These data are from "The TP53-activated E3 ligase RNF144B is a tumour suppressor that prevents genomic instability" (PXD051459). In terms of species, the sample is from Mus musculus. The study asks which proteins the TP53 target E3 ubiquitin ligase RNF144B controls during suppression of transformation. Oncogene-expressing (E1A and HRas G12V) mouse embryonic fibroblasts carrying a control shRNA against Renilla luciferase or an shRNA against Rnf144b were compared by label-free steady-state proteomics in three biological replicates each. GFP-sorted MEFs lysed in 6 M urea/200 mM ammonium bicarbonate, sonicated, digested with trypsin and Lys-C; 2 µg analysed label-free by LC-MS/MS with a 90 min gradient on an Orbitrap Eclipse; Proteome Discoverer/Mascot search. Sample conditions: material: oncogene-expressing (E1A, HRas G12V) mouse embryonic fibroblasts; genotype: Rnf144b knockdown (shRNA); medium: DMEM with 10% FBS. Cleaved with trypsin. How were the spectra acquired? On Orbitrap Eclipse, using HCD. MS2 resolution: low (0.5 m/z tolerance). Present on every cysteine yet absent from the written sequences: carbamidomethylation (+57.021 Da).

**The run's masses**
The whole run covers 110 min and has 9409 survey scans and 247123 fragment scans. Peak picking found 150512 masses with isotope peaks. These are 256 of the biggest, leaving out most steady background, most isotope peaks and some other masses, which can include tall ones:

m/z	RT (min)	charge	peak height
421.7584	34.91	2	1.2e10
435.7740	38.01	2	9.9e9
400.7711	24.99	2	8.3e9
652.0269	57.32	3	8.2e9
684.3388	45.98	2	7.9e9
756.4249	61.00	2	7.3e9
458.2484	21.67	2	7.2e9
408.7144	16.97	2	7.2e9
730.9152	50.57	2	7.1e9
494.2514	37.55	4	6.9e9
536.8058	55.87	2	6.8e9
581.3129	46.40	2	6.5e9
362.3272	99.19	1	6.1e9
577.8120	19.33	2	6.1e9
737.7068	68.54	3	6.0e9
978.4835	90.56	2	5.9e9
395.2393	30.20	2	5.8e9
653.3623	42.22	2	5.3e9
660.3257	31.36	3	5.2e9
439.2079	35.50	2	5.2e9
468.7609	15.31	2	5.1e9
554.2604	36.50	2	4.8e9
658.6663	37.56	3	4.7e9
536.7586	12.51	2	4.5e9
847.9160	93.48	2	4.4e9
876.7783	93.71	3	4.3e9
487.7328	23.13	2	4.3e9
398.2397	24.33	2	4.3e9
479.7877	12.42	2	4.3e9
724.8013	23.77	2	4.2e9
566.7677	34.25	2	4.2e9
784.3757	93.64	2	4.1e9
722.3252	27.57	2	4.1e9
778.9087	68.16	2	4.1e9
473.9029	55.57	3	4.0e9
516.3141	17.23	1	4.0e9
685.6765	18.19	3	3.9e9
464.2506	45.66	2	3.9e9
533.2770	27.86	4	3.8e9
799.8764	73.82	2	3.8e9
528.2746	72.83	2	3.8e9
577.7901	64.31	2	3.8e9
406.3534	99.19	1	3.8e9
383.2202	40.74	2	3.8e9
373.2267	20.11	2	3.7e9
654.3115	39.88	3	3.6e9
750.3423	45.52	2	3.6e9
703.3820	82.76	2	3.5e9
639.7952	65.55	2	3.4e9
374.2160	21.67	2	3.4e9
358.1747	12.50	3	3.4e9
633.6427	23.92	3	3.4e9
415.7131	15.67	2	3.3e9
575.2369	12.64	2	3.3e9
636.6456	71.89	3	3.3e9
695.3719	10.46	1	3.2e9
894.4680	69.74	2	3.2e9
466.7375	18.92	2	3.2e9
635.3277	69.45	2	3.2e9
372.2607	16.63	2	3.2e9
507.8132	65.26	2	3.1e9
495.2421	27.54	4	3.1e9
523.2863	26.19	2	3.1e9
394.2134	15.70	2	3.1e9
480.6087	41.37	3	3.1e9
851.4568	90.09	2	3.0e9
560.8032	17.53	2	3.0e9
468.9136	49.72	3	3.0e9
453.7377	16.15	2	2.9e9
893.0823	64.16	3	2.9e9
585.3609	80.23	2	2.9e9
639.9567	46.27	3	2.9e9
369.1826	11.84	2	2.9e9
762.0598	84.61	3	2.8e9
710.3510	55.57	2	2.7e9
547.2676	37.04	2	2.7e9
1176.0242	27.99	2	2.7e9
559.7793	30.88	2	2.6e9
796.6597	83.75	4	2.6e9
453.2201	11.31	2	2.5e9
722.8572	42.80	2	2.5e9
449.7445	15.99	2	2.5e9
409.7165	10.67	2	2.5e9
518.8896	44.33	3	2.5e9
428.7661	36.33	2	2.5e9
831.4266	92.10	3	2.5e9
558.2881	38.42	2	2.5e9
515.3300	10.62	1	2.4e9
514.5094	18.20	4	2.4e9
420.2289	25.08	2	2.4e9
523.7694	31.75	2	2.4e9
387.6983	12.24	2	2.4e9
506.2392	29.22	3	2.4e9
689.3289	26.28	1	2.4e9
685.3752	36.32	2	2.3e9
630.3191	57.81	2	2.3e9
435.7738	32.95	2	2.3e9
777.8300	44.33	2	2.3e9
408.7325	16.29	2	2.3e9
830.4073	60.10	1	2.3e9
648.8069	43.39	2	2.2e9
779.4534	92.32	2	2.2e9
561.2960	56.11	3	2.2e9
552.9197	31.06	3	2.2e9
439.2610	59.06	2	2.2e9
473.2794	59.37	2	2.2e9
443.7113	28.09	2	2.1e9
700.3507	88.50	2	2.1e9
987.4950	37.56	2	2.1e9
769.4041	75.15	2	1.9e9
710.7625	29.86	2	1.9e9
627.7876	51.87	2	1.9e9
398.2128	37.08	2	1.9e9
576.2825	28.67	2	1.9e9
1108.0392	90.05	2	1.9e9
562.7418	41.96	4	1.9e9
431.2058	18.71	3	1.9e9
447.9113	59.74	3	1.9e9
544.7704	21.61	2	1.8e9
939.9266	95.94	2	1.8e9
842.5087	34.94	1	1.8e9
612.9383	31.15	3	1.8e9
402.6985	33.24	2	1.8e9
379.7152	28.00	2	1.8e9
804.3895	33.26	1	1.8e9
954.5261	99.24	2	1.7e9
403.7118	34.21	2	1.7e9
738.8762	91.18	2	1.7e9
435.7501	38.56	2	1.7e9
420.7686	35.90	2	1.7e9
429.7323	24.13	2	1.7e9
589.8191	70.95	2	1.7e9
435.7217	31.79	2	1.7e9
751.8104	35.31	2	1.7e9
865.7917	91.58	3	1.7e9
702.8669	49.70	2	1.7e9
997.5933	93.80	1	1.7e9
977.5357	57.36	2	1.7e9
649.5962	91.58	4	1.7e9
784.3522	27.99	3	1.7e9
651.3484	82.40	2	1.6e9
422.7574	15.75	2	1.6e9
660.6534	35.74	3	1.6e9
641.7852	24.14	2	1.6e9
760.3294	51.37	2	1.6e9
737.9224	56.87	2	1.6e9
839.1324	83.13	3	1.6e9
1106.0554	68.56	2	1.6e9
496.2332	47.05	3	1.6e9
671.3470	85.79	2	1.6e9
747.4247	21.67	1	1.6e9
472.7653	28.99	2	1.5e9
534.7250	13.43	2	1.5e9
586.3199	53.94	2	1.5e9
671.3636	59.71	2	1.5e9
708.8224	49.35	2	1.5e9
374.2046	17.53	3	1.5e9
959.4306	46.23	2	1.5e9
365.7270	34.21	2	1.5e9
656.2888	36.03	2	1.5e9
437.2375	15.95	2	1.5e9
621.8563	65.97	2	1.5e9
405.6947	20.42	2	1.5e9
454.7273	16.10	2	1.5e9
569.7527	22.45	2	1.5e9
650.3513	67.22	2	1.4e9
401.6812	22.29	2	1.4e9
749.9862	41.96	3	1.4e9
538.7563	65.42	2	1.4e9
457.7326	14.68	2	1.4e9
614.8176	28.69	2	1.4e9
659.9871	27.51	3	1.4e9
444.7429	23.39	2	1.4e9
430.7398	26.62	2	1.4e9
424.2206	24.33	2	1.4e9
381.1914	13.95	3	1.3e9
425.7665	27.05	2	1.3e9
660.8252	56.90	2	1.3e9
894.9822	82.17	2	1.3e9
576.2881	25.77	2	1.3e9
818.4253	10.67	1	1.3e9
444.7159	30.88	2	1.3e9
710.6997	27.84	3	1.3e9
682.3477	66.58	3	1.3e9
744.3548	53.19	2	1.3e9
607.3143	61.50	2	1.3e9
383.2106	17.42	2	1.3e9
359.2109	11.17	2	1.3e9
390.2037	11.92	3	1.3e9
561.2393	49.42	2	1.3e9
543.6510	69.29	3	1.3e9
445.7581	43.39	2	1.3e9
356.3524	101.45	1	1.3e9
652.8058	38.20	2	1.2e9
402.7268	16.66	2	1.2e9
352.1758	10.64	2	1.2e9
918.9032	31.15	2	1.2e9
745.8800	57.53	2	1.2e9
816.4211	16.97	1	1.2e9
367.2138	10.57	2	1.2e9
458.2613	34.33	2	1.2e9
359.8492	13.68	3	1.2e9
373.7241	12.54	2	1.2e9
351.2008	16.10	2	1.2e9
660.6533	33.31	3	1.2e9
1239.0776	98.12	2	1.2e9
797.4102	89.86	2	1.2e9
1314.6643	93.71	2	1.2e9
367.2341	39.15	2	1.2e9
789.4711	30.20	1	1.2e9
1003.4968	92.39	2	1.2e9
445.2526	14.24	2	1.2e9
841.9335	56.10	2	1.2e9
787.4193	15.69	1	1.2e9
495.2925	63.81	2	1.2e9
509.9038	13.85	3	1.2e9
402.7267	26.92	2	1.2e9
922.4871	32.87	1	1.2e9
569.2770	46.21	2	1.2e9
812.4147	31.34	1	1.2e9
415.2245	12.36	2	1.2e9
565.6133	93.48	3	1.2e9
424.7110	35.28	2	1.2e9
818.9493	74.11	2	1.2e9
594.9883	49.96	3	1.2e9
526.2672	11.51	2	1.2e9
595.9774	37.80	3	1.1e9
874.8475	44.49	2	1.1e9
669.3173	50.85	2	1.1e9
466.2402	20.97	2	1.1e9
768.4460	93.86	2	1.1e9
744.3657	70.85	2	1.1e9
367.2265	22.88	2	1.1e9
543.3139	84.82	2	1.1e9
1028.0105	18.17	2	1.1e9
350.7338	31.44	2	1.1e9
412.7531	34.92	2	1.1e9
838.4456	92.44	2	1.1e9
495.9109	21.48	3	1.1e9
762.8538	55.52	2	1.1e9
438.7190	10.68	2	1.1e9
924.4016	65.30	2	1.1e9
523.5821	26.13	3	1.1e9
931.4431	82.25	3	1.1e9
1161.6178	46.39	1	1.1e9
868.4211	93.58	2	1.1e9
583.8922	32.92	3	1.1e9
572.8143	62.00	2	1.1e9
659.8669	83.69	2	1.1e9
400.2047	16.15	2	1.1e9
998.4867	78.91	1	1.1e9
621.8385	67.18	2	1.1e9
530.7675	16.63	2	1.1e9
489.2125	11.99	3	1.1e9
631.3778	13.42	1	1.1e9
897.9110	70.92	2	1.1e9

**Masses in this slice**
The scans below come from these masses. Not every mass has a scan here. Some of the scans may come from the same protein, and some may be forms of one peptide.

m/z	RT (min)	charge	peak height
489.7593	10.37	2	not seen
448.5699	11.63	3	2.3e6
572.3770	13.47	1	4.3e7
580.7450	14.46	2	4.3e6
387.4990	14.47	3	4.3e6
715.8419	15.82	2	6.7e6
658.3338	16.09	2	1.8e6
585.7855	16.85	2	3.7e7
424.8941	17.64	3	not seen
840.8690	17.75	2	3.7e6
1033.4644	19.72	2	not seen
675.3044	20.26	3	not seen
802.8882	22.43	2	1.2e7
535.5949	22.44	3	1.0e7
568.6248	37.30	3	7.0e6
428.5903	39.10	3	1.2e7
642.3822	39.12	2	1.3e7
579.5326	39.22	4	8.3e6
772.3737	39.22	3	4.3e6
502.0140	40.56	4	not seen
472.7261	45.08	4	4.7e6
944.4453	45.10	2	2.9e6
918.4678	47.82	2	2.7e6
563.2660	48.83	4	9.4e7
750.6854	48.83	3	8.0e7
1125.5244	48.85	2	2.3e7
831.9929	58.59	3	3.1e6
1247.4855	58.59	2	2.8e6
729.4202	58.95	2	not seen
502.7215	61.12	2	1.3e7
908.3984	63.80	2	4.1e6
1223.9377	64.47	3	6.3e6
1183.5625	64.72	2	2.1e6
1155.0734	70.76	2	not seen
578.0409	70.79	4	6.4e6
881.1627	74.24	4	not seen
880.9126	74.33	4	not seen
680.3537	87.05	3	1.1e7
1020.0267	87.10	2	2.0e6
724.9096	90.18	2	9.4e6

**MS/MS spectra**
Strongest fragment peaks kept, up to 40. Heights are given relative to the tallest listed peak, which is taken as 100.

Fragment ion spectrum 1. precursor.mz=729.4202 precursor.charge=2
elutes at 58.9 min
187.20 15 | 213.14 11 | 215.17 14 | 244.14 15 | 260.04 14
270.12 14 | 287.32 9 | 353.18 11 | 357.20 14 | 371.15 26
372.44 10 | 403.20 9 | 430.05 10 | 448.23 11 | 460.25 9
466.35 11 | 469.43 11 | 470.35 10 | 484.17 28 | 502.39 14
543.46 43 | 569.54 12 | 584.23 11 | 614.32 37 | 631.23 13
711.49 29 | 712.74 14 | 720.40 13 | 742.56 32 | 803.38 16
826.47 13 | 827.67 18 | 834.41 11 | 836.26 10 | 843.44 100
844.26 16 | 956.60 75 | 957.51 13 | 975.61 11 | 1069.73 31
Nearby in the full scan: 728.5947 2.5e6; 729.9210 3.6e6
Plausible peptides: {"LTSSLITQAPISAR": "99%"}
Source protein: TELO2-interacting protein 1 homolog (Tti1, Q91V83)
Peak assignments: 843.44: y8; 956.60: y9; 543.46: y5; 614.32: y6; 742.56: y7; 1069.73: y10; 484.17: b5-H2O; 371.15: b4-H2O; 844.26: y8 13C; 187.20: a2; 215.17: b2; 502.39: b5; 826.47: b8-H2O or y8-NH3; 957.51: y9 13C; 720.40: precursor-H2O++

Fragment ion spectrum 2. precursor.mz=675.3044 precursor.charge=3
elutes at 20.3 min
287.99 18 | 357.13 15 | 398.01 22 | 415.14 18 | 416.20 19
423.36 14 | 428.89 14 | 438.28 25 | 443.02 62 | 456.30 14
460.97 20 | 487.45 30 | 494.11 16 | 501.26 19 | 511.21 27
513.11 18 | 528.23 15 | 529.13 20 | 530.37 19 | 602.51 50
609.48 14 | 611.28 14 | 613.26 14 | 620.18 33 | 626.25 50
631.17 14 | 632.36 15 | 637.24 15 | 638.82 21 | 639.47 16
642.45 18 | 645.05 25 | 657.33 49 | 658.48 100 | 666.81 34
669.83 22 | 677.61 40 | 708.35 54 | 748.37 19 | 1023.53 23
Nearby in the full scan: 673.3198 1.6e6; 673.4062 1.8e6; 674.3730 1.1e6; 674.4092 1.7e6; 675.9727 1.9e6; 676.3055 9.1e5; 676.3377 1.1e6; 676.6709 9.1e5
Plausible peptides: {"RCTSDKPGVSDIPCCSGK": "90%"}
Source protein: 5'-nucleotidase domain-containing protein 1 (Nt5dc1, Q8C5P5)
Peak assignments: 708.35: y6; 602.51: b11++; 620.18: b5; 1023.53: y9; 638.82: y12++; 501.26: b9++; 748.37: b6; 423.36: b7++; 611.28: y5

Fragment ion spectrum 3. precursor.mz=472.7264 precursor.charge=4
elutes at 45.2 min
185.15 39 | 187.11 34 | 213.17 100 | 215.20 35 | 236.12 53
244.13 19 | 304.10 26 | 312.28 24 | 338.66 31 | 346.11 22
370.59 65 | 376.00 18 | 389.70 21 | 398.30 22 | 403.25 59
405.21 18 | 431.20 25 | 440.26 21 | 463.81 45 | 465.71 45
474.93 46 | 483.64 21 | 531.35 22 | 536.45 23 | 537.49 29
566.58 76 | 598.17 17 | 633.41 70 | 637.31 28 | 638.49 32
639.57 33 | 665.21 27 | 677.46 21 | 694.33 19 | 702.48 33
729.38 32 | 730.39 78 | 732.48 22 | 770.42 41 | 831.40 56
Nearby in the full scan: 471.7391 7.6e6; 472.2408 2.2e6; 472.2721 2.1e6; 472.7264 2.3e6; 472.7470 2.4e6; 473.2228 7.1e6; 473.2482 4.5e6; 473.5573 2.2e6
Plausible peptides: {"SHHSTDITSLDQYVER": "99%"}
Source protein: Endoplasmin (Hsp90b1, P08113)
Peak assignments: 403.25: y3; 637.31: a6; 665.21: b6; 304.10: y2; 431.20: b4-H2O or b8-H2O++; 531.35: b10-H2O++; 389.70: b7++; 440.26: b8++; 483.64: b9++; 694.33: y5; 405.21: y6++; 598.17: b11++

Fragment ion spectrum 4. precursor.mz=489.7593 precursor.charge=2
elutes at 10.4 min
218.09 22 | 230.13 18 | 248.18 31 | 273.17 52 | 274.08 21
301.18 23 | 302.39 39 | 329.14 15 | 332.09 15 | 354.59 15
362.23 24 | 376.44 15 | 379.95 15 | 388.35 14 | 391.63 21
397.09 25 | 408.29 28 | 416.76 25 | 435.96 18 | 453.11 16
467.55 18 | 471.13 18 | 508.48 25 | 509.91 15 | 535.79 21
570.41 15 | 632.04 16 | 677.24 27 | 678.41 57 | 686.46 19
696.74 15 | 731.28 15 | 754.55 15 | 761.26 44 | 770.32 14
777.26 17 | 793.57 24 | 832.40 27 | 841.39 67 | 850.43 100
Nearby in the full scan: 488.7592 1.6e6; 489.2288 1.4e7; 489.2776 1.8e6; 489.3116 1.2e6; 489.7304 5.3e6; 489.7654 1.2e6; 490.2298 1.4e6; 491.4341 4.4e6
Plausible peptides: no peptide assigned

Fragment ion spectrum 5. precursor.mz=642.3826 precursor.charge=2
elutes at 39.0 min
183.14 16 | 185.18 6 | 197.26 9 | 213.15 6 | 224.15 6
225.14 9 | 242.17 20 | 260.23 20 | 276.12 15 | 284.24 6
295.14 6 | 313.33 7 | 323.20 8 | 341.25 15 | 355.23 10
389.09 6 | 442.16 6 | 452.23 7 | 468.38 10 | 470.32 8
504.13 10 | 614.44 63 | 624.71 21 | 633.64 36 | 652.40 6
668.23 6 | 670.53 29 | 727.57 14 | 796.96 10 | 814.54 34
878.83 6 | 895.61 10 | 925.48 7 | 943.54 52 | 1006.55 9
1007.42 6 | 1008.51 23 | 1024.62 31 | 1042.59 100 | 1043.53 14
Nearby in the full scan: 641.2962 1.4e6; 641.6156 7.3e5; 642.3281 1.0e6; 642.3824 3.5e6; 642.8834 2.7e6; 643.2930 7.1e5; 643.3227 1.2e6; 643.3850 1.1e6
Plausible peptides: {"KLVESLPQEIK": "99%"}
Source protein: Large ribosomal subunit protein bL12m (Mrpl12, Q9DB15)
Peak assignments: 1042.59: y9; 614.44: y5; 943.54: y8; 633.64: precursor-H2O++; 814.54: y7; 1024.62: b9; 670.53: b6; 260.23: y2; 242.17: b2; 341.25: b3; 727.57: y6; 1043.53: y9 13C; 355.23: y6-H2O++; 895.61: b8; 1006.55: b9-H2O; 225.14: b2-NH3; 323.20: b3-H2O; 470.32: b4; 313.33: a3; 452.23: b4-H2O; 925.48: y8-H2O; 652.40: b6-H2O; 1007.42: b9-H2O 13C; 224.15: b2-H2O

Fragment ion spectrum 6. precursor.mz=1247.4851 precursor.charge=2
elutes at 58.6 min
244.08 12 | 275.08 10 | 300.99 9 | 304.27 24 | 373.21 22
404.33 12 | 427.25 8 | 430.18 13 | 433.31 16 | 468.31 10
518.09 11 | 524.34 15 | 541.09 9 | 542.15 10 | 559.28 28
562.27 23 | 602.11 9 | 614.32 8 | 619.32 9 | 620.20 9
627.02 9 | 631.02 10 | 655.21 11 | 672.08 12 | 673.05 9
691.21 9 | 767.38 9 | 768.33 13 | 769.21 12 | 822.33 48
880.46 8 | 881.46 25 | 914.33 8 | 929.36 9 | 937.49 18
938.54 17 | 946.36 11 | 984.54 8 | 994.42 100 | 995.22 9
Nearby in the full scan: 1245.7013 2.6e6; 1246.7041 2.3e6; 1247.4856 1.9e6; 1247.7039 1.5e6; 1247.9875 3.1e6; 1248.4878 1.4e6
Plausible peptides: {"DANEELNCQDPDVGDMEEEER": "99%"}
Source protein: Leucine-rich repeat flightless-interacting protein 1 (Lrrfip1, Q3UZ39)
Peak assignments: 994.42: y8; 822.33: y6; 559.28: b5; 304.27: y2; 562.27: y4; 937.49: y7; 433.31: y3; 768.33: b7-H2O; 430.18: b4; 655.21: b6-NH3; 946.36: b8; 542.15: b5-NH3; 929.36: b8-NH3; 691.21: y5

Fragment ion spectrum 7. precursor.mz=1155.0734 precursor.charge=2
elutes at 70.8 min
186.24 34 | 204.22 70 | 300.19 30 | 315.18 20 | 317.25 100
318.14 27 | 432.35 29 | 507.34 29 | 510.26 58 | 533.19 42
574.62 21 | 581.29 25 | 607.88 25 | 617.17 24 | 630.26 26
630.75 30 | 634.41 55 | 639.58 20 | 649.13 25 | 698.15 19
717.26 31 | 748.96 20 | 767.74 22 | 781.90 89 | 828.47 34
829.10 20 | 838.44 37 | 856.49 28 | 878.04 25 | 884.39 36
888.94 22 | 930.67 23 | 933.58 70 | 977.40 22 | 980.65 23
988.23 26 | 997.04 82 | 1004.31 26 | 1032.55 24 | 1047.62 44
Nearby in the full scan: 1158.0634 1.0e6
Plausible peptides: {"RHTDVQFYTEVGEITTDLGK": "99%"}
Source protein: FACT complex subunit SPT16 (Supt16h, Q920B9)
Peak assignments: 317.25: y3; 781.90: b13++; 997.04: b17++; 204.22: y2; 933.58: y9; 510.26: b4; 634.41: y6; 1047.62: b8; 533.19: y5; 838.44: b14++; 884.39: b7; 186.24: y2-H2O; 432.35: y4; 856.49: a7; 581.29: a5 or y11++; 1032.55: y10; 639.58: b10++

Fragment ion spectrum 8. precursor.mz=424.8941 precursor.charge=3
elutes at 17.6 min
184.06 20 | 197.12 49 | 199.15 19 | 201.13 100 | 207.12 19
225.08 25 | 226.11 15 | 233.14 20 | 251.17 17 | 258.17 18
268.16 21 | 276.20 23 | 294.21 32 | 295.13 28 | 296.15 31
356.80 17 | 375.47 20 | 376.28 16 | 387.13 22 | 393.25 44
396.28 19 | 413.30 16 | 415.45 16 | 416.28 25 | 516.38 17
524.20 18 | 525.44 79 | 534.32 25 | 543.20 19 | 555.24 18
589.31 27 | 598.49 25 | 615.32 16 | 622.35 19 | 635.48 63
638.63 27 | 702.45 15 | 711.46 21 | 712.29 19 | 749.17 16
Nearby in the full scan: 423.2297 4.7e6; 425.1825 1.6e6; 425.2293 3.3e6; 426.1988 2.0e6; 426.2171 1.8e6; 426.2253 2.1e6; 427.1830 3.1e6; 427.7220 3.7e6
Plausible peptides: {"KPVAELTEEEK": "99%"}
Source protein: Small ribosomal subunit protein uS7m (Mrps7, Q80X85)
Peak assignments: 525.44: b5; 635.48: y5; 638.63: b6; 534.32: y4; 276.20: y2; 396.28: b4

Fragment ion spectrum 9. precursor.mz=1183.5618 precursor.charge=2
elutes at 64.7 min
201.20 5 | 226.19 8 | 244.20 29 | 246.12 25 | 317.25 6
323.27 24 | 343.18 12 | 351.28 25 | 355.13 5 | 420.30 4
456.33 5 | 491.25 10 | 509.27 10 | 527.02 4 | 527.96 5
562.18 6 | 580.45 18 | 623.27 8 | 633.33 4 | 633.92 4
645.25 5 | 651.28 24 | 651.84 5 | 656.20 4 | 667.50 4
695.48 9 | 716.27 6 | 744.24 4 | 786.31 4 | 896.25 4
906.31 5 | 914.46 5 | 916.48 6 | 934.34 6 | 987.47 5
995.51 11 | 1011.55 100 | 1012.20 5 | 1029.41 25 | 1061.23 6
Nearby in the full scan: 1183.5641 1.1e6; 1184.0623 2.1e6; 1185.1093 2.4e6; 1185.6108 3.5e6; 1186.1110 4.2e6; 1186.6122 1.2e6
Plausible peptides: {"GGMVPGPVSAAAPASEAAEEEDVPK": "90%"}
Source protein: Large ribosomal subunit protein bL12m (Mrpl12, Q9DB15)
Peak assignments: 1011.55: y21++; 244.20: y2; 246.12: b3; 343.18: y3; 995.51: b12; 695.48: b8; 226.19: y2-H2O; 716.27: y6; 1061.23: y22++; 916.48: y8; 317.25: a4; 987.47: y9; 667.50: a8

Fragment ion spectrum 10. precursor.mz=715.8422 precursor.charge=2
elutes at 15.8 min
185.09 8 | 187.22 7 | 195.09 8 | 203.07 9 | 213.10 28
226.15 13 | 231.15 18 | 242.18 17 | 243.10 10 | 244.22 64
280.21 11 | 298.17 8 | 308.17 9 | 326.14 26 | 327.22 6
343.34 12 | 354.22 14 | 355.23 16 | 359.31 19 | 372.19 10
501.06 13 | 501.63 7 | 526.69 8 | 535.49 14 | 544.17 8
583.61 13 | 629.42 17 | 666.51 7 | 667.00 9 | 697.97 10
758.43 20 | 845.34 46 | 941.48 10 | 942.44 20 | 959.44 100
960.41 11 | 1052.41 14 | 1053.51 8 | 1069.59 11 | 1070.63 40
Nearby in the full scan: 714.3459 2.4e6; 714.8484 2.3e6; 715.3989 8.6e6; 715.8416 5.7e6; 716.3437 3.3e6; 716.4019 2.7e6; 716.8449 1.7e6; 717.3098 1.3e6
Plausible peptides: {"ETLQNSEQEQPK": "99%"}
Source protein: Leucine-rich repeat flightless-interacting protein 1 (Lrrfip1, Q3UZ39)
Peak assignments: 959.44: y8; 244.22: y2; 845.34: y7; 213.10: b2-H2O; 326.14: b3-H2O; 758.43: y6; 942.44: y8-NH3; 231.15: b2; 629.42: y5; 355.23: y3-NH3; 354.22: y3-H2O; 226.15: y2-H2O; 1069.59: y9-H2O; 960.41: y8 13C; 372.19: y3; 941.48: y8-H2O; 203.07: a2; 544.17: y9++

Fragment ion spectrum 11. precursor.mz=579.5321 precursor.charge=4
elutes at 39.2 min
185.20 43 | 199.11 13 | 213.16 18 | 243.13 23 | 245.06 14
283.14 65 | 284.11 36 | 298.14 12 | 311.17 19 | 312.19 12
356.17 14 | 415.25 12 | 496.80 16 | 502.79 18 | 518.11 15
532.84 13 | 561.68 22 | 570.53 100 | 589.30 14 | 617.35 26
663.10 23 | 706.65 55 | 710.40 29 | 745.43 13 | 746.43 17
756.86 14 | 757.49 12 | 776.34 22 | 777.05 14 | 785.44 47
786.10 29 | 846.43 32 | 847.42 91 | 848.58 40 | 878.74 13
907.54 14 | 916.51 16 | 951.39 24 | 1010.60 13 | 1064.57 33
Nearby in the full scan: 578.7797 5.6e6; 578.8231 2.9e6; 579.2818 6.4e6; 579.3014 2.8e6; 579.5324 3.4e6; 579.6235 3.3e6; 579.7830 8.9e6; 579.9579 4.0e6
Plausible peptides: {"EDVSESVGTSGQRPVFCPVHK": "90%"}
Source protein: E3 ubiquitin-protein ligase TRIM33 (Trim33, Q99PP7)
Peak assignments: 570.53: y9++; 706.65: y12++; 785.44: y14++; 663.10: y11++; 746.43: b7; 756.86: y13++; 245.06: b2; 878.74: y16++

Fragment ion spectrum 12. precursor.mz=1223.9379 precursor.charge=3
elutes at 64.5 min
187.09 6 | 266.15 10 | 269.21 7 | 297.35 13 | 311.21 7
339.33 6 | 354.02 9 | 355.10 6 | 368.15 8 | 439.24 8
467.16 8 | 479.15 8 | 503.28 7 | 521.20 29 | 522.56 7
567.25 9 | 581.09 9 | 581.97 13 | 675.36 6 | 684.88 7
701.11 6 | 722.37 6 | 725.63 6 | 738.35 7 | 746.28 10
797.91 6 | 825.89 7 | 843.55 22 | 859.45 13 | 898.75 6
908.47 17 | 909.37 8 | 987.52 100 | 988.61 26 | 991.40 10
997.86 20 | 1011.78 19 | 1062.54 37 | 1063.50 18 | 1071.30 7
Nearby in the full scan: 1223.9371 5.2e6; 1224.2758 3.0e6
Plausible peptides: {"HGAPSAPGALQPLTSSSAGPAQPGNVAGAGPGPTEGFTEK isolated at M+1": "90%"}
Source protein: Zinc finger SWIM domain-containing protein 8 (Zswim8, Q3UHH1)
Peak assignments: 987.52: b11; 1062.54: y10; 521.20: b6; 988.61: b11 13C; 843.55: y18++; 1063.50: y10 13C; 908.47: y8; 859.45: b10; 266.15: b3; 746.28: b9; 991.40: y21++; 909.37: y8 13C; 503.28: b6-H2O; 675.36: b8

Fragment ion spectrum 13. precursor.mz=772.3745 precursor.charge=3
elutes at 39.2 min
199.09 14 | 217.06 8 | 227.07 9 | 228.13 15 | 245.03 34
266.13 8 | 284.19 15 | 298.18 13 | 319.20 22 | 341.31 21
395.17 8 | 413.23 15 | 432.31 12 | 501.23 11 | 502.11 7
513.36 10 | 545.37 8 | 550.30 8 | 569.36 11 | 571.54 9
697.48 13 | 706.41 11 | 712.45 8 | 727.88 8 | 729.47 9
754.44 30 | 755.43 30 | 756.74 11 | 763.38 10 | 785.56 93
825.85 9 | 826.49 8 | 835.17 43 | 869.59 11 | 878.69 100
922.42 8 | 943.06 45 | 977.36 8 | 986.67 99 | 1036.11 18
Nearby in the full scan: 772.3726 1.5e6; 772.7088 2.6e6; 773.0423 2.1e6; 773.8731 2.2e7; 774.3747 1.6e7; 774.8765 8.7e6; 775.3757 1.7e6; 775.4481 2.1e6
The same neutral mass as scan 11, at another charge and at about the same time. Shared peaks include that scan's b2, y14++ and y16++.
Plausible peptides: {"EDVSESVGTSGQRPVFCPVHK": "90%"}
Source protein: E3 ubiquitin-protein ligase TRIM33 (Trim33, Q99PP7)
Peak assignments: 878.69: y16++; 986.67: y18++; 785.56: y14++; 943.06: y17++; 835.17: y15++; 245.03: b2; 1036.11: y19++; 413.23: b4-H2O; 284.19: y2; 697.48: y12-H2O++; 706.41: y12++ or b14-H2O++; 756.74: y13++ or b15-NH3++; 869.59: y16-H2O++ or y7-NH3; 729.47: y20+++; 227.07: b2-H2O; 217.06: a2; 266.13: y2-H2O; 977.36: y18-H2O++

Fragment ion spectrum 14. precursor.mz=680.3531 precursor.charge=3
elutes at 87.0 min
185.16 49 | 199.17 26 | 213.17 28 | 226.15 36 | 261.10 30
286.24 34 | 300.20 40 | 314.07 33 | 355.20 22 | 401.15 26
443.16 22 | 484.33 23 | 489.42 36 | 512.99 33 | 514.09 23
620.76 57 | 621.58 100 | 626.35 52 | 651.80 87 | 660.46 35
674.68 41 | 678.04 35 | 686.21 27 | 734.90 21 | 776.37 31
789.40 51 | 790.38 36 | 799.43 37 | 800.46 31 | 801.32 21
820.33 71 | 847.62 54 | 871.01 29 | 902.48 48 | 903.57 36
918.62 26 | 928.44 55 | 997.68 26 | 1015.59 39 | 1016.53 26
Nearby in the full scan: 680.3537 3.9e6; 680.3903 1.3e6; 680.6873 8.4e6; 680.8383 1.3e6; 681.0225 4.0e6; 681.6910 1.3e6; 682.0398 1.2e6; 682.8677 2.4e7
Plausible peptides: {"SPDTGLDLPQLLYHVENK": "99%"}
Source protein: Inositol polyphosphate 1-phosphatase (Inpp1, P49442)
Peak assignments: 820.33: y14++; 620.76: y10++; 928.44: y16++; 626.35: y5; 789.40: y6; 185.16: b2; 902.48: y7; 674.68: precursor-H2O+++; 300.20: b3; 1015.59: y8; 799.43: b8; 489.42: y4; 512.99: b10++; 776.37: b14++; 261.10: y2; 686.21: b7; 401.15: b4; 997.68: y8-H2O; 1016.53: y8 13C; 734.90: y12++

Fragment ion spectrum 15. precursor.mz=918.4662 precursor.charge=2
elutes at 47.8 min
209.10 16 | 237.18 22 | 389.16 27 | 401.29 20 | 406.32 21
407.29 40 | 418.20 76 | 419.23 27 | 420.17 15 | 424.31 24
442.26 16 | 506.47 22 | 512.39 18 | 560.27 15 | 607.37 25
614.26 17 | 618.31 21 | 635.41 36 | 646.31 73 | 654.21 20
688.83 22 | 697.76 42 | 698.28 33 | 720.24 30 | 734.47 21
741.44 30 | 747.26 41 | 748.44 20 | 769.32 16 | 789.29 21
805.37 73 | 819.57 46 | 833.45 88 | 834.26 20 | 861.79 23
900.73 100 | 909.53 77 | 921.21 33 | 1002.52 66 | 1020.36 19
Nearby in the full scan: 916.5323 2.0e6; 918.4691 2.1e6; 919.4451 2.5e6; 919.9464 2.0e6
Plausible peptides: {"LGPSSPAHSGALDLDGVSR": "99%"}
Source protein: SH3 and PX domain-containing protein 2B (Sh3pxd2b, A2AAY5)
Peak assignments: 833.45: y17++; 909.53: precursor-H2O++; 418.20: y4; 646.31: y6; 1002.52: y10; 697.76: y14++; 747.26: b8; 741.44: y15++; 419.23: y4 13C; 424.31: b5-H2O; 748.44: b8 13C; 442.26: b5

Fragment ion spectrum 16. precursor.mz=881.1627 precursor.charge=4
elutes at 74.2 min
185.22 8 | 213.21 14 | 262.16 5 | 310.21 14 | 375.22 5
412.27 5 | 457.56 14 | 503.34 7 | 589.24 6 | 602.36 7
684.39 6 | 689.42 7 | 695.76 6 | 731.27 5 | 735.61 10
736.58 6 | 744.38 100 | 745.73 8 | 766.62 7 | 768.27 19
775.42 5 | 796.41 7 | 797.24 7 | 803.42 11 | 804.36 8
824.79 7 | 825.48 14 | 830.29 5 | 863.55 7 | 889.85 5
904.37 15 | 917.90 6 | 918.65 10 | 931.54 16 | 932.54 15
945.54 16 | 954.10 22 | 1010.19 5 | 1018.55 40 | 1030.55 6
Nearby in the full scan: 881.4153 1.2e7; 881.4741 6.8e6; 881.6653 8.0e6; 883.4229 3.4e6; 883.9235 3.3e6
Plausible peptides: {"GGYHYYHN[+0.9840]LETQAGGWAEPPDFVQNSVQLSR": "50%", "GGYHYYHNLETQAGGWAEPPDFVQNSVQLSR isolated at M+1": "35%", "GGYHYYHNLETQ[+0.9840]AGGWAEPPDFVQNSVQLSR": "5%"}
Source protein: Ras GTPase-activating-like protein IQGAP1 (Iqgap1, Q9JKF1)
Peak assignments for the leading candidate: 744.38: b20+++ or y13++; 1018.55: b18++; 954.10: b17++; 768.27: b13++; 931.54: y8; 825.48: b15++; 803.42: y7; 918.65: b16++; 804.36: y7 13C; 503.34: y4; 689.42: y6; 602.36: y5; 1030.55: y9; 375.22: y3; 262.16: y2

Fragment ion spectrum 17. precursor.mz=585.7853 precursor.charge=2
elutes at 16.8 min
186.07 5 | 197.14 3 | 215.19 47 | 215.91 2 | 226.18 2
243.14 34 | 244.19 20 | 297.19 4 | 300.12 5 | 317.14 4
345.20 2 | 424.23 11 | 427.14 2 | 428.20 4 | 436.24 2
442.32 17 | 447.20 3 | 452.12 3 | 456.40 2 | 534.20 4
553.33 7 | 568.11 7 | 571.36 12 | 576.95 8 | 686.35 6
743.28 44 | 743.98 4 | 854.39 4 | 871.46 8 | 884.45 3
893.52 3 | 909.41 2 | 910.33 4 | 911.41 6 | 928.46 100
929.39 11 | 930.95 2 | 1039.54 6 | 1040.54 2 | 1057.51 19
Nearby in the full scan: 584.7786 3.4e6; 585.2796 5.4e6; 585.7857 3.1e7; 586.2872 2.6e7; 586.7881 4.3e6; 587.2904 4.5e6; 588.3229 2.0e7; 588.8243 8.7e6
Plausible peptides: {"LEGQGDEPTPK": "99%"}
Source protein: Protein SGT1 homolog (Sugt1, Q9CX34)
Peak assignments: 928.46: y9; 215.19: a2; 743.28: y7; 243.14: b2; 244.19: y2; 1057.51: y10; 442.32: y4; 571.36: y5; 929.39: y9 13C; 424.23: y4-H2O; 576.95: precursor-H2O++; 871.46: y8; 553.33: y5-H2O; 911.41: y9-NH3; 686.35: y6; 1039.54: y10-H2O; 300.12: b3; 854.39: y8-NH3; 428.20: b4; 909.41: b9-H2O; 345.20: y3; 436.24: y8++

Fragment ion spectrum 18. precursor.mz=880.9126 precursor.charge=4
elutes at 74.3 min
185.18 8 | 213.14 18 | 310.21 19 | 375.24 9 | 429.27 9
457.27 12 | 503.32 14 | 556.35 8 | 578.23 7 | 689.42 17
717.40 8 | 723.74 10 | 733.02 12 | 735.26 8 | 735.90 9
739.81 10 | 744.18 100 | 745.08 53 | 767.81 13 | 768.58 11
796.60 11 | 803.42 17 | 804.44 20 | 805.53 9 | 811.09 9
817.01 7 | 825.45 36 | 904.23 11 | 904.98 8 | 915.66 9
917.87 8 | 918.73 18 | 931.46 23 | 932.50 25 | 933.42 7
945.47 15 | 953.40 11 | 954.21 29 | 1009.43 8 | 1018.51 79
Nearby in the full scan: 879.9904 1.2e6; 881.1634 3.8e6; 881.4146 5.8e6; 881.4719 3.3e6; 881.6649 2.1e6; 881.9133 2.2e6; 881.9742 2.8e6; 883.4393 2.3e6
Plausible peptides: {"GGYHYYHNLETQAGGWAEPPDFVQNSVQLSR": "90%"}
Source protein: Ras GTPase-activating-like protein IQGAP1 (Iqgap1, Q9JKF1)
Peak assignments: 931.46: y8; 803.42: y7; 689.42: y6; 503.32: y4; 767.81: b13++; 953.40: b17++; 796.60: b14++; 375.24: y3; 917.87: b16++; 578.23: b5

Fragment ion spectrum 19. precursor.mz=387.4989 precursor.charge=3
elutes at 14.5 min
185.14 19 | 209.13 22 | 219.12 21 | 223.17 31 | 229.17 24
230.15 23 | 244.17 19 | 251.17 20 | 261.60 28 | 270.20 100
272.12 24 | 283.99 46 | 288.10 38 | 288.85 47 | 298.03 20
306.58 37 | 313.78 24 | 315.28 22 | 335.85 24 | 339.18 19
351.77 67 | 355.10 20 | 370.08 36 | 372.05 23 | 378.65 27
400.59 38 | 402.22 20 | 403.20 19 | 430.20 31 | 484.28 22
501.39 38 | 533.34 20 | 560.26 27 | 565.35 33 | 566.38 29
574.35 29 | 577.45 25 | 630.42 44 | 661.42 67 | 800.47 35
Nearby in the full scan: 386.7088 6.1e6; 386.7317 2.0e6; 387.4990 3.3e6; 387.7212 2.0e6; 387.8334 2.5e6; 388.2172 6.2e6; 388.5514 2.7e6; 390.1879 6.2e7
Plausible peptides: {"NDMGLECGHK": "99%"}
Source protein: SH3 and PX domain-containing protein 2B (Sh3pxd2b, A2AAY5)
Peak assignments: 283.99: y2; 630.42: y5; 501.39: y4; 400.59: y7++; 800.47: y7; 484.28: y4-NH3; 251.17: y4++

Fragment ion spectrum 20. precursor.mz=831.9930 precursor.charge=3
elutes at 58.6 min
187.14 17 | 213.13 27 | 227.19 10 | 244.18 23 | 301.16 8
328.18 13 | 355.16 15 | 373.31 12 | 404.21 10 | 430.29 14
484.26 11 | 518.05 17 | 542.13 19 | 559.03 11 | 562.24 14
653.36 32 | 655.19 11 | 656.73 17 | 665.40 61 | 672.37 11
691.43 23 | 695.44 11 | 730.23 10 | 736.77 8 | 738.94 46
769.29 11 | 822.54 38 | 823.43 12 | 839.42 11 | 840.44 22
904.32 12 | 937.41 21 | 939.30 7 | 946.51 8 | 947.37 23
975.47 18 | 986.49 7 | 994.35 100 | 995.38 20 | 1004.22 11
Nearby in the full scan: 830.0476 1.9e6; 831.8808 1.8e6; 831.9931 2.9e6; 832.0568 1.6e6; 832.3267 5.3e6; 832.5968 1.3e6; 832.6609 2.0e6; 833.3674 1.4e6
Same neutral mass as scan 6, at another charge and at about the same time. The peaks in common include scan 6's b4, b8, y4, y5, y6, y7 and y8.
Plausible peptides: {"DANEELNCQDPDVGDMEEEER": "99%"}
Source protein: Leucine-rich repeat flightless-interacting protein 1 (Lrrfip1, Q3UZ39)
Peak assignments: 994.35: y8; 822.54: y6; 653.36: y11++; 691.43: y5; 937.41: y7; 995.38: y8 13C; 187.14: b2; 562.24: y4; 430.29: b4; 823.43: y6 13C; 672.37: b6; 769.29: b7-NH3; 946.51: b8; 301.16: b3

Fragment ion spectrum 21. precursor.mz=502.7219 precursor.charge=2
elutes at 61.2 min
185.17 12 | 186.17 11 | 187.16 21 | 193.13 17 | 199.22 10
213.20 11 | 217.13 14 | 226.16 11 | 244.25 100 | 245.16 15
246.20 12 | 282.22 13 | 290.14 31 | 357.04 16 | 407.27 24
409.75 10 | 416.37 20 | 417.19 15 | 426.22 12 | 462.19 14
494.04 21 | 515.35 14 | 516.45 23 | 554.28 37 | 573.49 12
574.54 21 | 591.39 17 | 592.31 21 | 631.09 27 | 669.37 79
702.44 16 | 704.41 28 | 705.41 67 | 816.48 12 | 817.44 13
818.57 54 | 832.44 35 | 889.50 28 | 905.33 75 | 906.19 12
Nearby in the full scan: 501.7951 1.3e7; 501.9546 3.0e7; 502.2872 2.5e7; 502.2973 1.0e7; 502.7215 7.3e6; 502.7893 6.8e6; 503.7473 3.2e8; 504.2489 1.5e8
Plausible peptides: {"DSDICLNAP": "98%"}
Source protein: SH2 domain-containing protein 1A (Sh2d1a, O88890)
Peak assignments: 818.57: b7; 290.14: a3; 889.50: y8 or b8; 704.41: b6; 574.54: y5; 494.04: precursor-H2O++; 187.16: y2; 591.39: b5; 185.17: b2-H2O

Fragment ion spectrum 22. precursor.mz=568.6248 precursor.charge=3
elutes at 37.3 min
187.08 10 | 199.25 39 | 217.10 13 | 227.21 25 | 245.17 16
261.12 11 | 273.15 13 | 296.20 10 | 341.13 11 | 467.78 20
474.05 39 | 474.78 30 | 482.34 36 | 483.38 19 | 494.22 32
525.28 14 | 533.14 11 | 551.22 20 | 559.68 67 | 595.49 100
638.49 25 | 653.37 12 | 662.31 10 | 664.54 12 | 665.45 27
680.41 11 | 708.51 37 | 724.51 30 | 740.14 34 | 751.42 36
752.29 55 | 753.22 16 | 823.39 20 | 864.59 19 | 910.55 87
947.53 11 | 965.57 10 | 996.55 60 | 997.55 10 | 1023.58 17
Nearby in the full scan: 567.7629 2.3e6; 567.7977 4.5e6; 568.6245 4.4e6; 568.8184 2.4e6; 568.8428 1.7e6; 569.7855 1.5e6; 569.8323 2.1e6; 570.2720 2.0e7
Plausible peptides: {"VRPEIIN[+0.9840]ESGNPSYK": "95%"}
Source protein: Thioredoxin domain-containing protein 12 (Txndc12, Q9CQU0)
Peak assignments: 595.49: b5; 996.55: y9; 752.29: y7; 199.25: y3++; 708.51: b6; 482.34: b4; 494.22: y4; 665.45: y6; 467.78: b8-H2O++; 823.39: b7; 753.22: y7 13C; 680.41: a6; 997.55: y9 13C

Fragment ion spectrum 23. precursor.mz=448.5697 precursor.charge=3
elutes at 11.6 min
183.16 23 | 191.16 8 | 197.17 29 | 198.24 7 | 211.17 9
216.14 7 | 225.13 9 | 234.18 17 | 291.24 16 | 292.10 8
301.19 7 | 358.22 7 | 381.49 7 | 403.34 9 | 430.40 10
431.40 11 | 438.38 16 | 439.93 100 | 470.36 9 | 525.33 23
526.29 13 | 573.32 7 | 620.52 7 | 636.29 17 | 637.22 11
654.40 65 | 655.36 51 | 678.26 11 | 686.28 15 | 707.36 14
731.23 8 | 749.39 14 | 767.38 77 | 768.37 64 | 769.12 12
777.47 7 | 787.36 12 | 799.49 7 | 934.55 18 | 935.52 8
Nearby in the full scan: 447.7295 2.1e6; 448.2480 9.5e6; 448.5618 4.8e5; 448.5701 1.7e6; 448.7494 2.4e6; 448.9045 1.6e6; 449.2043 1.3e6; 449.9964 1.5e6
Plausible peptides: {"KAPIFTSEHGEK": "60%", "other": "40%"}
Source protein: Cytoplasmic protein NCK2 (Nck2, O55033), if the peptide is right
Peak assignments: 183.16: b2-NH3; 934.55: y8; 686.28: y6; 787.36: y7; 470.36: y4; 935.52: y8 13C

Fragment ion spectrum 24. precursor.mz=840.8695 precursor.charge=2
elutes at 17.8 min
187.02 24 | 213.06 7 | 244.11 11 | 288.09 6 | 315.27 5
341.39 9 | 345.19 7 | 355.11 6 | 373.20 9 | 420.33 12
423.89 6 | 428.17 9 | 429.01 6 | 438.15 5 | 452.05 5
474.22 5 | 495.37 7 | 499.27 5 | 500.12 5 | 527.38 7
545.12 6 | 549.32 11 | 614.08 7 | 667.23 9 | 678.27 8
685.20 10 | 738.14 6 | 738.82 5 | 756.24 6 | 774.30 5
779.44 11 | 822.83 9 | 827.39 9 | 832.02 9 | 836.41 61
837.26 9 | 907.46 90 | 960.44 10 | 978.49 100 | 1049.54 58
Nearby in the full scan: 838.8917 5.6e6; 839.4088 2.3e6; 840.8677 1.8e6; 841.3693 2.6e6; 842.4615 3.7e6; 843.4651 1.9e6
Plausible peptides: {"GEGETASAAAGTEEGTSR": "99%"}
Source protein: Prolyl 3-hydroxylase OGFOD1 (Ogfod1, Q3U0K8)
Peak assignments: 978.49: y10; 907.46: y9; 836.41: y8; 1049.54: y11; 187.02: b2; 420.33: y4; 549.32: y5; 244.11: b3; 779.44: y7; 685.20: b8-H2O; 960.44: y10-H2O; 832.02: precursor-H2O++; 827.39: b10-H2O; 837.26: y8 13C; 373.20: b4; 678.27: y6; 527.38: b6-H2O; 545.12: b6; 355.11: b4-H2O; 756.24: b9-H2O; 774.30: b9; 474.22: b5

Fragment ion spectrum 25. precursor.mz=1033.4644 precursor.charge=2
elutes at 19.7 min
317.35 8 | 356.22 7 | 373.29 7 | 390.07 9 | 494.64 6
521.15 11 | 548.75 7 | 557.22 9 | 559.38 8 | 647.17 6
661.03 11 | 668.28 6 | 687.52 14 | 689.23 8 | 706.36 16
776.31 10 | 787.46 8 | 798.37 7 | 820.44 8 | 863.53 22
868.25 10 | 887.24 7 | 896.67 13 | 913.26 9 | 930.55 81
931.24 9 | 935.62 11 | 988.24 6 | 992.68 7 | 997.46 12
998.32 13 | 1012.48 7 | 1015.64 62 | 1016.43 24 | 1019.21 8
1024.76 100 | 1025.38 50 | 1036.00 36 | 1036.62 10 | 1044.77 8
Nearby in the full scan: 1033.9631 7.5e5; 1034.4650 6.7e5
Plausible peptides: {"RCQEIQN[+0.9840]GSESEVSASQR": "70%", "other": "30%"}
Source protein: Protein SGT1 homolog (Sugt1, Q9CX34), if the peptide is right
Peak assignments: 1024.76: precursor-H2O++; 930.55: b7; 1025.38: precursor-NH3++; 863.53: y8; 687.52: b5; 776.31: y7; 390.07: y3; 557.22: b4-NH3; 787.46: a6; 317.35: b2; 373.29: y3-NH3; 798.37: b6-NH3; 992.68: y9

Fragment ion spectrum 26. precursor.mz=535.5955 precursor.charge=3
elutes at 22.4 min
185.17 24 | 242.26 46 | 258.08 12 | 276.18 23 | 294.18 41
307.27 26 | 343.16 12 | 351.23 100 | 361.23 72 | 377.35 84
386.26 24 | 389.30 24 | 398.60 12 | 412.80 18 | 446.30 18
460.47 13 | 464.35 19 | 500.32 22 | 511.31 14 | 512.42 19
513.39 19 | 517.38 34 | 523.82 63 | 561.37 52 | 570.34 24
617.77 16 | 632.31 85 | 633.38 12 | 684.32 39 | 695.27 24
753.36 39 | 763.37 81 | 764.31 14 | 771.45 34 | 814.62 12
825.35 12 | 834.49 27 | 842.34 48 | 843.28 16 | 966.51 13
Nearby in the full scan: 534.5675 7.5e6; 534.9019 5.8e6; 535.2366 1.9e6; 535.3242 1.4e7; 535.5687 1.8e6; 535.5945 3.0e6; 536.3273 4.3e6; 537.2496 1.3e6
Plausible peptides: {"RLNEGNSAMAN[+0.9840]GIEK": "99%"}
Source protein: Septin-9 (Septin9, Q80UG5)
Peak assignments: 632.31: y6; 377.35: b7-H2O++; 763.37: y7; 561.37: y5; 842.34: b8; 242.26: a2; 684.32: b6; 753.36: b7-H2O; 771.45: b7; 834.49: y8; 389.30: y3; 386.26: b7++; 570.34: b5; 276.18: y2; 513.39: b4; 446.30: y4; 412.80: b8-H2O++; 843.28: b8 13C; 764.31: y7 13C; 633.38: y6 13C

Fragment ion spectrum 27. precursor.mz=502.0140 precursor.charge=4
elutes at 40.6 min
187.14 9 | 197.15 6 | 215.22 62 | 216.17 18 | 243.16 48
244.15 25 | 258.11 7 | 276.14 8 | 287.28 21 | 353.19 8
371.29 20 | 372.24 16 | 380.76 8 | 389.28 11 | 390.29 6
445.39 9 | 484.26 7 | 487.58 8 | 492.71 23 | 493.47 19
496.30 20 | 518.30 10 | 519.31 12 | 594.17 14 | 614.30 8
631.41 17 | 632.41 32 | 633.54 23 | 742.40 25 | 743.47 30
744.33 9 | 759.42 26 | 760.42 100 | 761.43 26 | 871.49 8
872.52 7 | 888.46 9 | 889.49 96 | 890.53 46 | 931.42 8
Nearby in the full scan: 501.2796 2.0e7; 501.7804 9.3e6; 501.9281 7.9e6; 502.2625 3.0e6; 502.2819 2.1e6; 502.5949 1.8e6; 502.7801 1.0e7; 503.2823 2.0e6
Plausible peptides: {"[+42.0106]-GTPGTSAGALFLSSASAPSRK": "90%"}
Source protein: Splicing factor ESS-2 homolog (Ess2, O70279)
Peak assignments: 632.41: y12++; 742.40: b9; 492.71: b11-H2O++; 614.30: b7

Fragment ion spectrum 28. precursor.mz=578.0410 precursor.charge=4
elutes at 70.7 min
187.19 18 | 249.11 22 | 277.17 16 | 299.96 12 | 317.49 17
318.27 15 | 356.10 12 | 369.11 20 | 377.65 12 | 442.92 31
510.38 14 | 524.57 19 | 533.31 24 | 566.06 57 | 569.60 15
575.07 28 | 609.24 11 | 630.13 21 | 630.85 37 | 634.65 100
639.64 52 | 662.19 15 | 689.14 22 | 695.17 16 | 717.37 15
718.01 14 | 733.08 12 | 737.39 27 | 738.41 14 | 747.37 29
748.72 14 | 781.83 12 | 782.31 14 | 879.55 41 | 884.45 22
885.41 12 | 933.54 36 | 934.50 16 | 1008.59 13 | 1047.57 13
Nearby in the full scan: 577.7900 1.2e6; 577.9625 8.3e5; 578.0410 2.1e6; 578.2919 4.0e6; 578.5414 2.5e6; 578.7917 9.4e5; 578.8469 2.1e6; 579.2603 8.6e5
The same neutral mass as scan 7, in a different charge state and at about the same time. The peaks in common include that scan's b4, b7, b8, b10++, b13++, y5 and y9.
Plausible peptides: {"RHTDVQFYTEVGEITTDLGK": "99%"}
Source protein: FACT complex subunit SPT16 (Supt16h, Q920B9)
Peak assignments: 639.64: b10++; 933.54: y9; 442.92: b7++; 747.37: y7; 575.07: b9++; 737.39: b6; 533.31: y5; 884.45: b7; 689.14: b11++; 369.11: b6++; 187.19: y2-NH3; 934.50: y9 13C; 277.17: b2-NH3; 717.37: b12++; 782.31: b13++; 738.41: b6 13C; 510.38: b4; 1047.57: b8; 1008.59: y18++; 885.41: b7 13C; 609.24: b5

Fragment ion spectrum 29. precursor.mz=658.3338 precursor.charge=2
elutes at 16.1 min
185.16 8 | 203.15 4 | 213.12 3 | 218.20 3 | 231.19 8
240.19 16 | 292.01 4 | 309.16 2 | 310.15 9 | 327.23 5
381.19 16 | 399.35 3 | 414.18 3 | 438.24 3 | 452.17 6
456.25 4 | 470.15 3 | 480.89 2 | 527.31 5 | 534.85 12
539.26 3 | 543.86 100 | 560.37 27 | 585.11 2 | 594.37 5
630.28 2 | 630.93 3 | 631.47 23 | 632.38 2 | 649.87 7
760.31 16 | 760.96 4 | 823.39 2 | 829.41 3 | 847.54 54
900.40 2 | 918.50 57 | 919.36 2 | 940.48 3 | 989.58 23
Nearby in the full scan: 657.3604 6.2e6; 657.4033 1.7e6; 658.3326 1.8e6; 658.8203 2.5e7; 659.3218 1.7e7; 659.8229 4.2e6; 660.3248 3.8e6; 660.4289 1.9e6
Plausible peptides: {"DNPSGTEAQLKR": "90%"}
Source protein: Uncharacterized protein (Q8C7J0)
Peak assignments: 543.86: y10++; 989.58: y9; 534.85: y10-H2O++; 310.15: b3-NH3; 527.31: y4-NH3; 327.23: b3; 213.12: b2-NH3; 399.35: y3-NH3; 414.18: b4; 900.40: b9; 309.16: b3-H2O

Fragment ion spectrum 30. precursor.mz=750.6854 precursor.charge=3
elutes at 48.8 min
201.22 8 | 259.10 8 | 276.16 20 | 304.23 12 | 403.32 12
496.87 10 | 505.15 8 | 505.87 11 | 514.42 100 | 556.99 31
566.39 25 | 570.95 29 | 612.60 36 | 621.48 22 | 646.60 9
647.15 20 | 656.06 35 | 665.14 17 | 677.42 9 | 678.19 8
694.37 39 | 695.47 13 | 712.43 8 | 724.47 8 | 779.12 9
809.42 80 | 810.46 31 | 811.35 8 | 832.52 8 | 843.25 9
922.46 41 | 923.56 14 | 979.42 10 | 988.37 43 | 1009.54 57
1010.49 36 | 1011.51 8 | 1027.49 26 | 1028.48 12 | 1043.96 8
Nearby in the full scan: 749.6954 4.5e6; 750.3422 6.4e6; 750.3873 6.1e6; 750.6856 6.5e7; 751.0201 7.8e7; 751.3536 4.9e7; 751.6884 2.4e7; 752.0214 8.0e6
Compared with scan 3, this peptide measures about 362.16 Da heavier. Shared peaks include that scan's y2, y3 and y5. Shifted by that mass, divided by the ion's charge: that scan's b6 to 1027.49 (b9 here), b7++ to 570.95 (b10++ here), b8++ to 621.48 (b11++ here), b9++ to 665.14 (b12++ here), b11++ to 779.12 (b14++ here).
Plausible peptides: {"FQSSHHSTDITSLDQYVER": "99%"}
Source protein: Endoplasmin (Hsp90b1, P08113)
Peak assignments: 514.42: b9++; 809.42: y6; 1009.54: y8; 988.37: y17++; 922.46: y7; 694.37: y5; 612.60: y10++; 1010.49: y8 13C; 656.06: b12-H2O++; 810.46: y6 13C; 570.95: b10++; 1027.49: b9; 566.39: y4; 621.48: b11++; 276.16: b2; 665.14: b12++; 923.56: y7 13C; 695.47: y5 13C; 1028.48: b9 13C; 403.32: y3; 304.23: y2; 779.12: b14++; 677.42: y5-NH3; 843.25: b15++; 712.43: b13-H2O++; 259.10: b2-NH3; 505.15: b9-H2O++ or y8++; 724.47: b6; 811.35: b7; 832.52: y14++

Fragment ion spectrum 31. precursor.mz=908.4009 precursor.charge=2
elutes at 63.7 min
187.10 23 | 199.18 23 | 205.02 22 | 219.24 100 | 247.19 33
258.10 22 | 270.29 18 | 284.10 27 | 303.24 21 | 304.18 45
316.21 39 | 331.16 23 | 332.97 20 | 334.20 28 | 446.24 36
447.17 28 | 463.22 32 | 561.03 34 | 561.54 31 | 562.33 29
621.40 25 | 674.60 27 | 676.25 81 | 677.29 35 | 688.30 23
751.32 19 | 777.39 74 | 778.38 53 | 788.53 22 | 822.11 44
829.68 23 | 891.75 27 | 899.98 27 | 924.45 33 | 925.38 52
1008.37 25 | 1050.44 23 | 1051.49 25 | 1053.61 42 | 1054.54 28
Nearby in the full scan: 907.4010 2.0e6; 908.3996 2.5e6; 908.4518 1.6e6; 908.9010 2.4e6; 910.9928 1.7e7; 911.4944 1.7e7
Plausible peptides: {"VFGEESNEFTN[+0.9840]DLGEK": "95%"}
Source protein: Inositol polyphosphate 1-phosphatase (Inpp1, P49442)
Peak assignments: 219.24: a2; 676.25: y6; 777.39: y7; 304.18: b3; 1053.61: y9; 446.24: y4; 677.29: y6 13C; 561.03: y5; 924.45: y8; 247.19: b2; 1054.54: y9 13C; 621.40: a6; 258.10: y2-H2O; 332.97: y3

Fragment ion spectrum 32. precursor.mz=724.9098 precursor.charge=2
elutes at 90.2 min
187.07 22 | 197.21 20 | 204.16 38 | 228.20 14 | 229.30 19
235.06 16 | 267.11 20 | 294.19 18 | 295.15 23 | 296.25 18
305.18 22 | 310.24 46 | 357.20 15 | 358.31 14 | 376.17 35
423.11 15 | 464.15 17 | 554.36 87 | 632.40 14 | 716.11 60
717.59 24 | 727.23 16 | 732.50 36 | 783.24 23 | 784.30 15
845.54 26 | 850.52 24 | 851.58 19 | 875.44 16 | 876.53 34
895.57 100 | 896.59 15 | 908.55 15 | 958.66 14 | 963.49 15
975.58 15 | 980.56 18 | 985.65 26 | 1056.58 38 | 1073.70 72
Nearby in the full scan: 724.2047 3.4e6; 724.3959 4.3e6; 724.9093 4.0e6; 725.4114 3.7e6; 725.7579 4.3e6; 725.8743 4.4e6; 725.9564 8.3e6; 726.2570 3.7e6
Plausible peptides: {"RSFLLDLLN[+0.9840]ATGK": "98%"}
Source protein: ATP-dependent RNA helicase DDX3X (Ddx3x, Q62167) (or a close relative)
Peak assignments: 1073.70: b9; 716.11: precursor-H2O++; 204.16: y2; 1056.58: b9-NH3; 732.50: b6; 376.17: y4; 845.54: b7; 717.59: y7; 305.18: y3; 187.07: y2-NH3; 958.66: b8

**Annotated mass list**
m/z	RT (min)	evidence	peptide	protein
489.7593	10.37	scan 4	no label	-
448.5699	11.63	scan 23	KAPIFTSEHGEK (uncertain)	Nck2, if the peptide is right
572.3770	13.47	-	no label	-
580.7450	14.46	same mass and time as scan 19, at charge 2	NDMGLECGHK	Sh3pxd2b
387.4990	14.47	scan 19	NDMGLECGHK	Sh3pxd2b
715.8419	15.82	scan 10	ETLQNSEQEQPK	Lrrfip1
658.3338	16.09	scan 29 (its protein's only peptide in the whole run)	DNPSGTEAQLKR	Uncharacterized protein (Q8C7J0) (rests on one peptide)
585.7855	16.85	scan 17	LEGQGDEPTPK	Sugt1
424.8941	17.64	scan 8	KPVAELTEEEK	Mrps7
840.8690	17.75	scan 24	GEGETASAAAGTEEGTSR	Ogfod1
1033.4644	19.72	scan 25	RCQEIQN[+0.9840]GSESEVSASQR (uncertain)	Sugt1, if the peptide is right
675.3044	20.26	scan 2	RCTSDKPGVSDIPCCSGK	Nt5dc1
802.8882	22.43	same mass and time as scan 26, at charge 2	RLNEGNSAMAN[+0.9840]GIEK	Septin9
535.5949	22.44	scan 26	RLNEGNSAMAN[+0.9840]GIEK	Septin9
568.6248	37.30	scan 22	VRPEIIN[+0.9840]ESGNPSYK	Txndc12
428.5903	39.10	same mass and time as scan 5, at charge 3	KLVESLPQEIK	Mrpl12
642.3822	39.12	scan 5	KLVESLPQEIK	Mrpl12
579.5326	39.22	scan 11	EDVSESVGTSGQRPVFCPVHK	Trim33
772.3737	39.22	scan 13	EDVSESVGTSGQRPVFCPVHK	Trim33
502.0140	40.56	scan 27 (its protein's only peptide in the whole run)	[+42.0106]-GTPGTSAGALFLSSASAPSRK	Ess2 (rests on one peptide)
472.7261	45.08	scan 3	SHHSTDITSLDQYVER	Hsp90b1
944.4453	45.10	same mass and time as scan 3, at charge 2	SHHSTDITSLDQYVER	Hsp90b1
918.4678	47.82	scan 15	LGPSSPAHSGALDLDGVSR	Sh3pxd2b
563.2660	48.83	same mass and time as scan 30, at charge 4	FQSSHHSTDITSLDQYVER	Hsp90b1
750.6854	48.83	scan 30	FQSSHHSTDITSLDQYVER	Hsp90b1
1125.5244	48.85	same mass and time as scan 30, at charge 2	FQSSHHSTDITSLDQYVER	Hsp90b1
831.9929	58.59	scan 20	DANEELNCQDPDVGDMEEEER	Lrrfip1
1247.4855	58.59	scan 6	DANEELNCQDPDVGDMEEEER	Lrrfip1
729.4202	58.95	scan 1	LTSSLITQAPISAR	Tti1
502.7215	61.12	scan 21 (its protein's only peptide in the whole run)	DSDICLNAP	Sh2d1a (rests on one peptide)
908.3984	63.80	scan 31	VFGEESNEFTN[+0.9840]DLGEK	Inpp1
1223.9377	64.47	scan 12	HGAPSAPGALQPLTSSSAGPAQPGNVAGAGPGPTEGFTEK isolated at M+1	Zswim8
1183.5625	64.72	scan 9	GGMVPGPVSAAAPASEAAEEEDVPK	Mrpl12
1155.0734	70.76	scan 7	RHTDVQFYTEVGEITTDLGK	Supt16h
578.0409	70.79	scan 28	RHTDVQFYTEVGEITTDLGK	Supt16h
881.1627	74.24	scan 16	GGYHYYHN[+0.9840]LETQAGGWAEPPDFVQNSVQLSR (modification uncertain)	Iqgap1
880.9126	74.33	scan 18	GGYHYYHNLETQAGGWAEPPDFVQNSVQLSR	Iqgap1
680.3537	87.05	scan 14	SPDTGLDLPQLLYHVENK	Inpp1
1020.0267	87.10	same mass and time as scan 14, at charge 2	SPDTGLDLPQLLYHVENK	Inpp1
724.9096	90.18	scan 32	RSFLLDLLN[+0.9840]ATGK	Ddx3x (or a close relative)

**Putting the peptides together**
- Scans 3 and 30: 2 peptides of Endoplasmin (Hsp90b1, P08113). These scans cover residues 512-530 of its 802 residues.
- Scans 5 and 9: 2 peptides of Large ribosomal subunit protein bL12m (Mrpl12, Q9DB15). These scans cover residues 102-126 and 166-176 of its 201 residues.
- Scans 6, 10 and 20: 2 peptides of Leucine-rich repeat flightless-interacting protein 1 (Lrrfip1, Q3UZ39). These scans cover residues 260-271 and 573-593 of its 729 residues.
- Scans 14 and 31: 2 peptides of Inositol polyphosphate 1-phosphatase (Inpp1, P49442). These scans cover residues 76-91 and 338-355 of its 396 residues.
- Scans 15 and 19: 2 peptides of SH3 and PX domain-containing protein 2B (Sh3pxd2b, A2AAY5). These scans cover residues 287-305 and 589-598 of its 908 residues.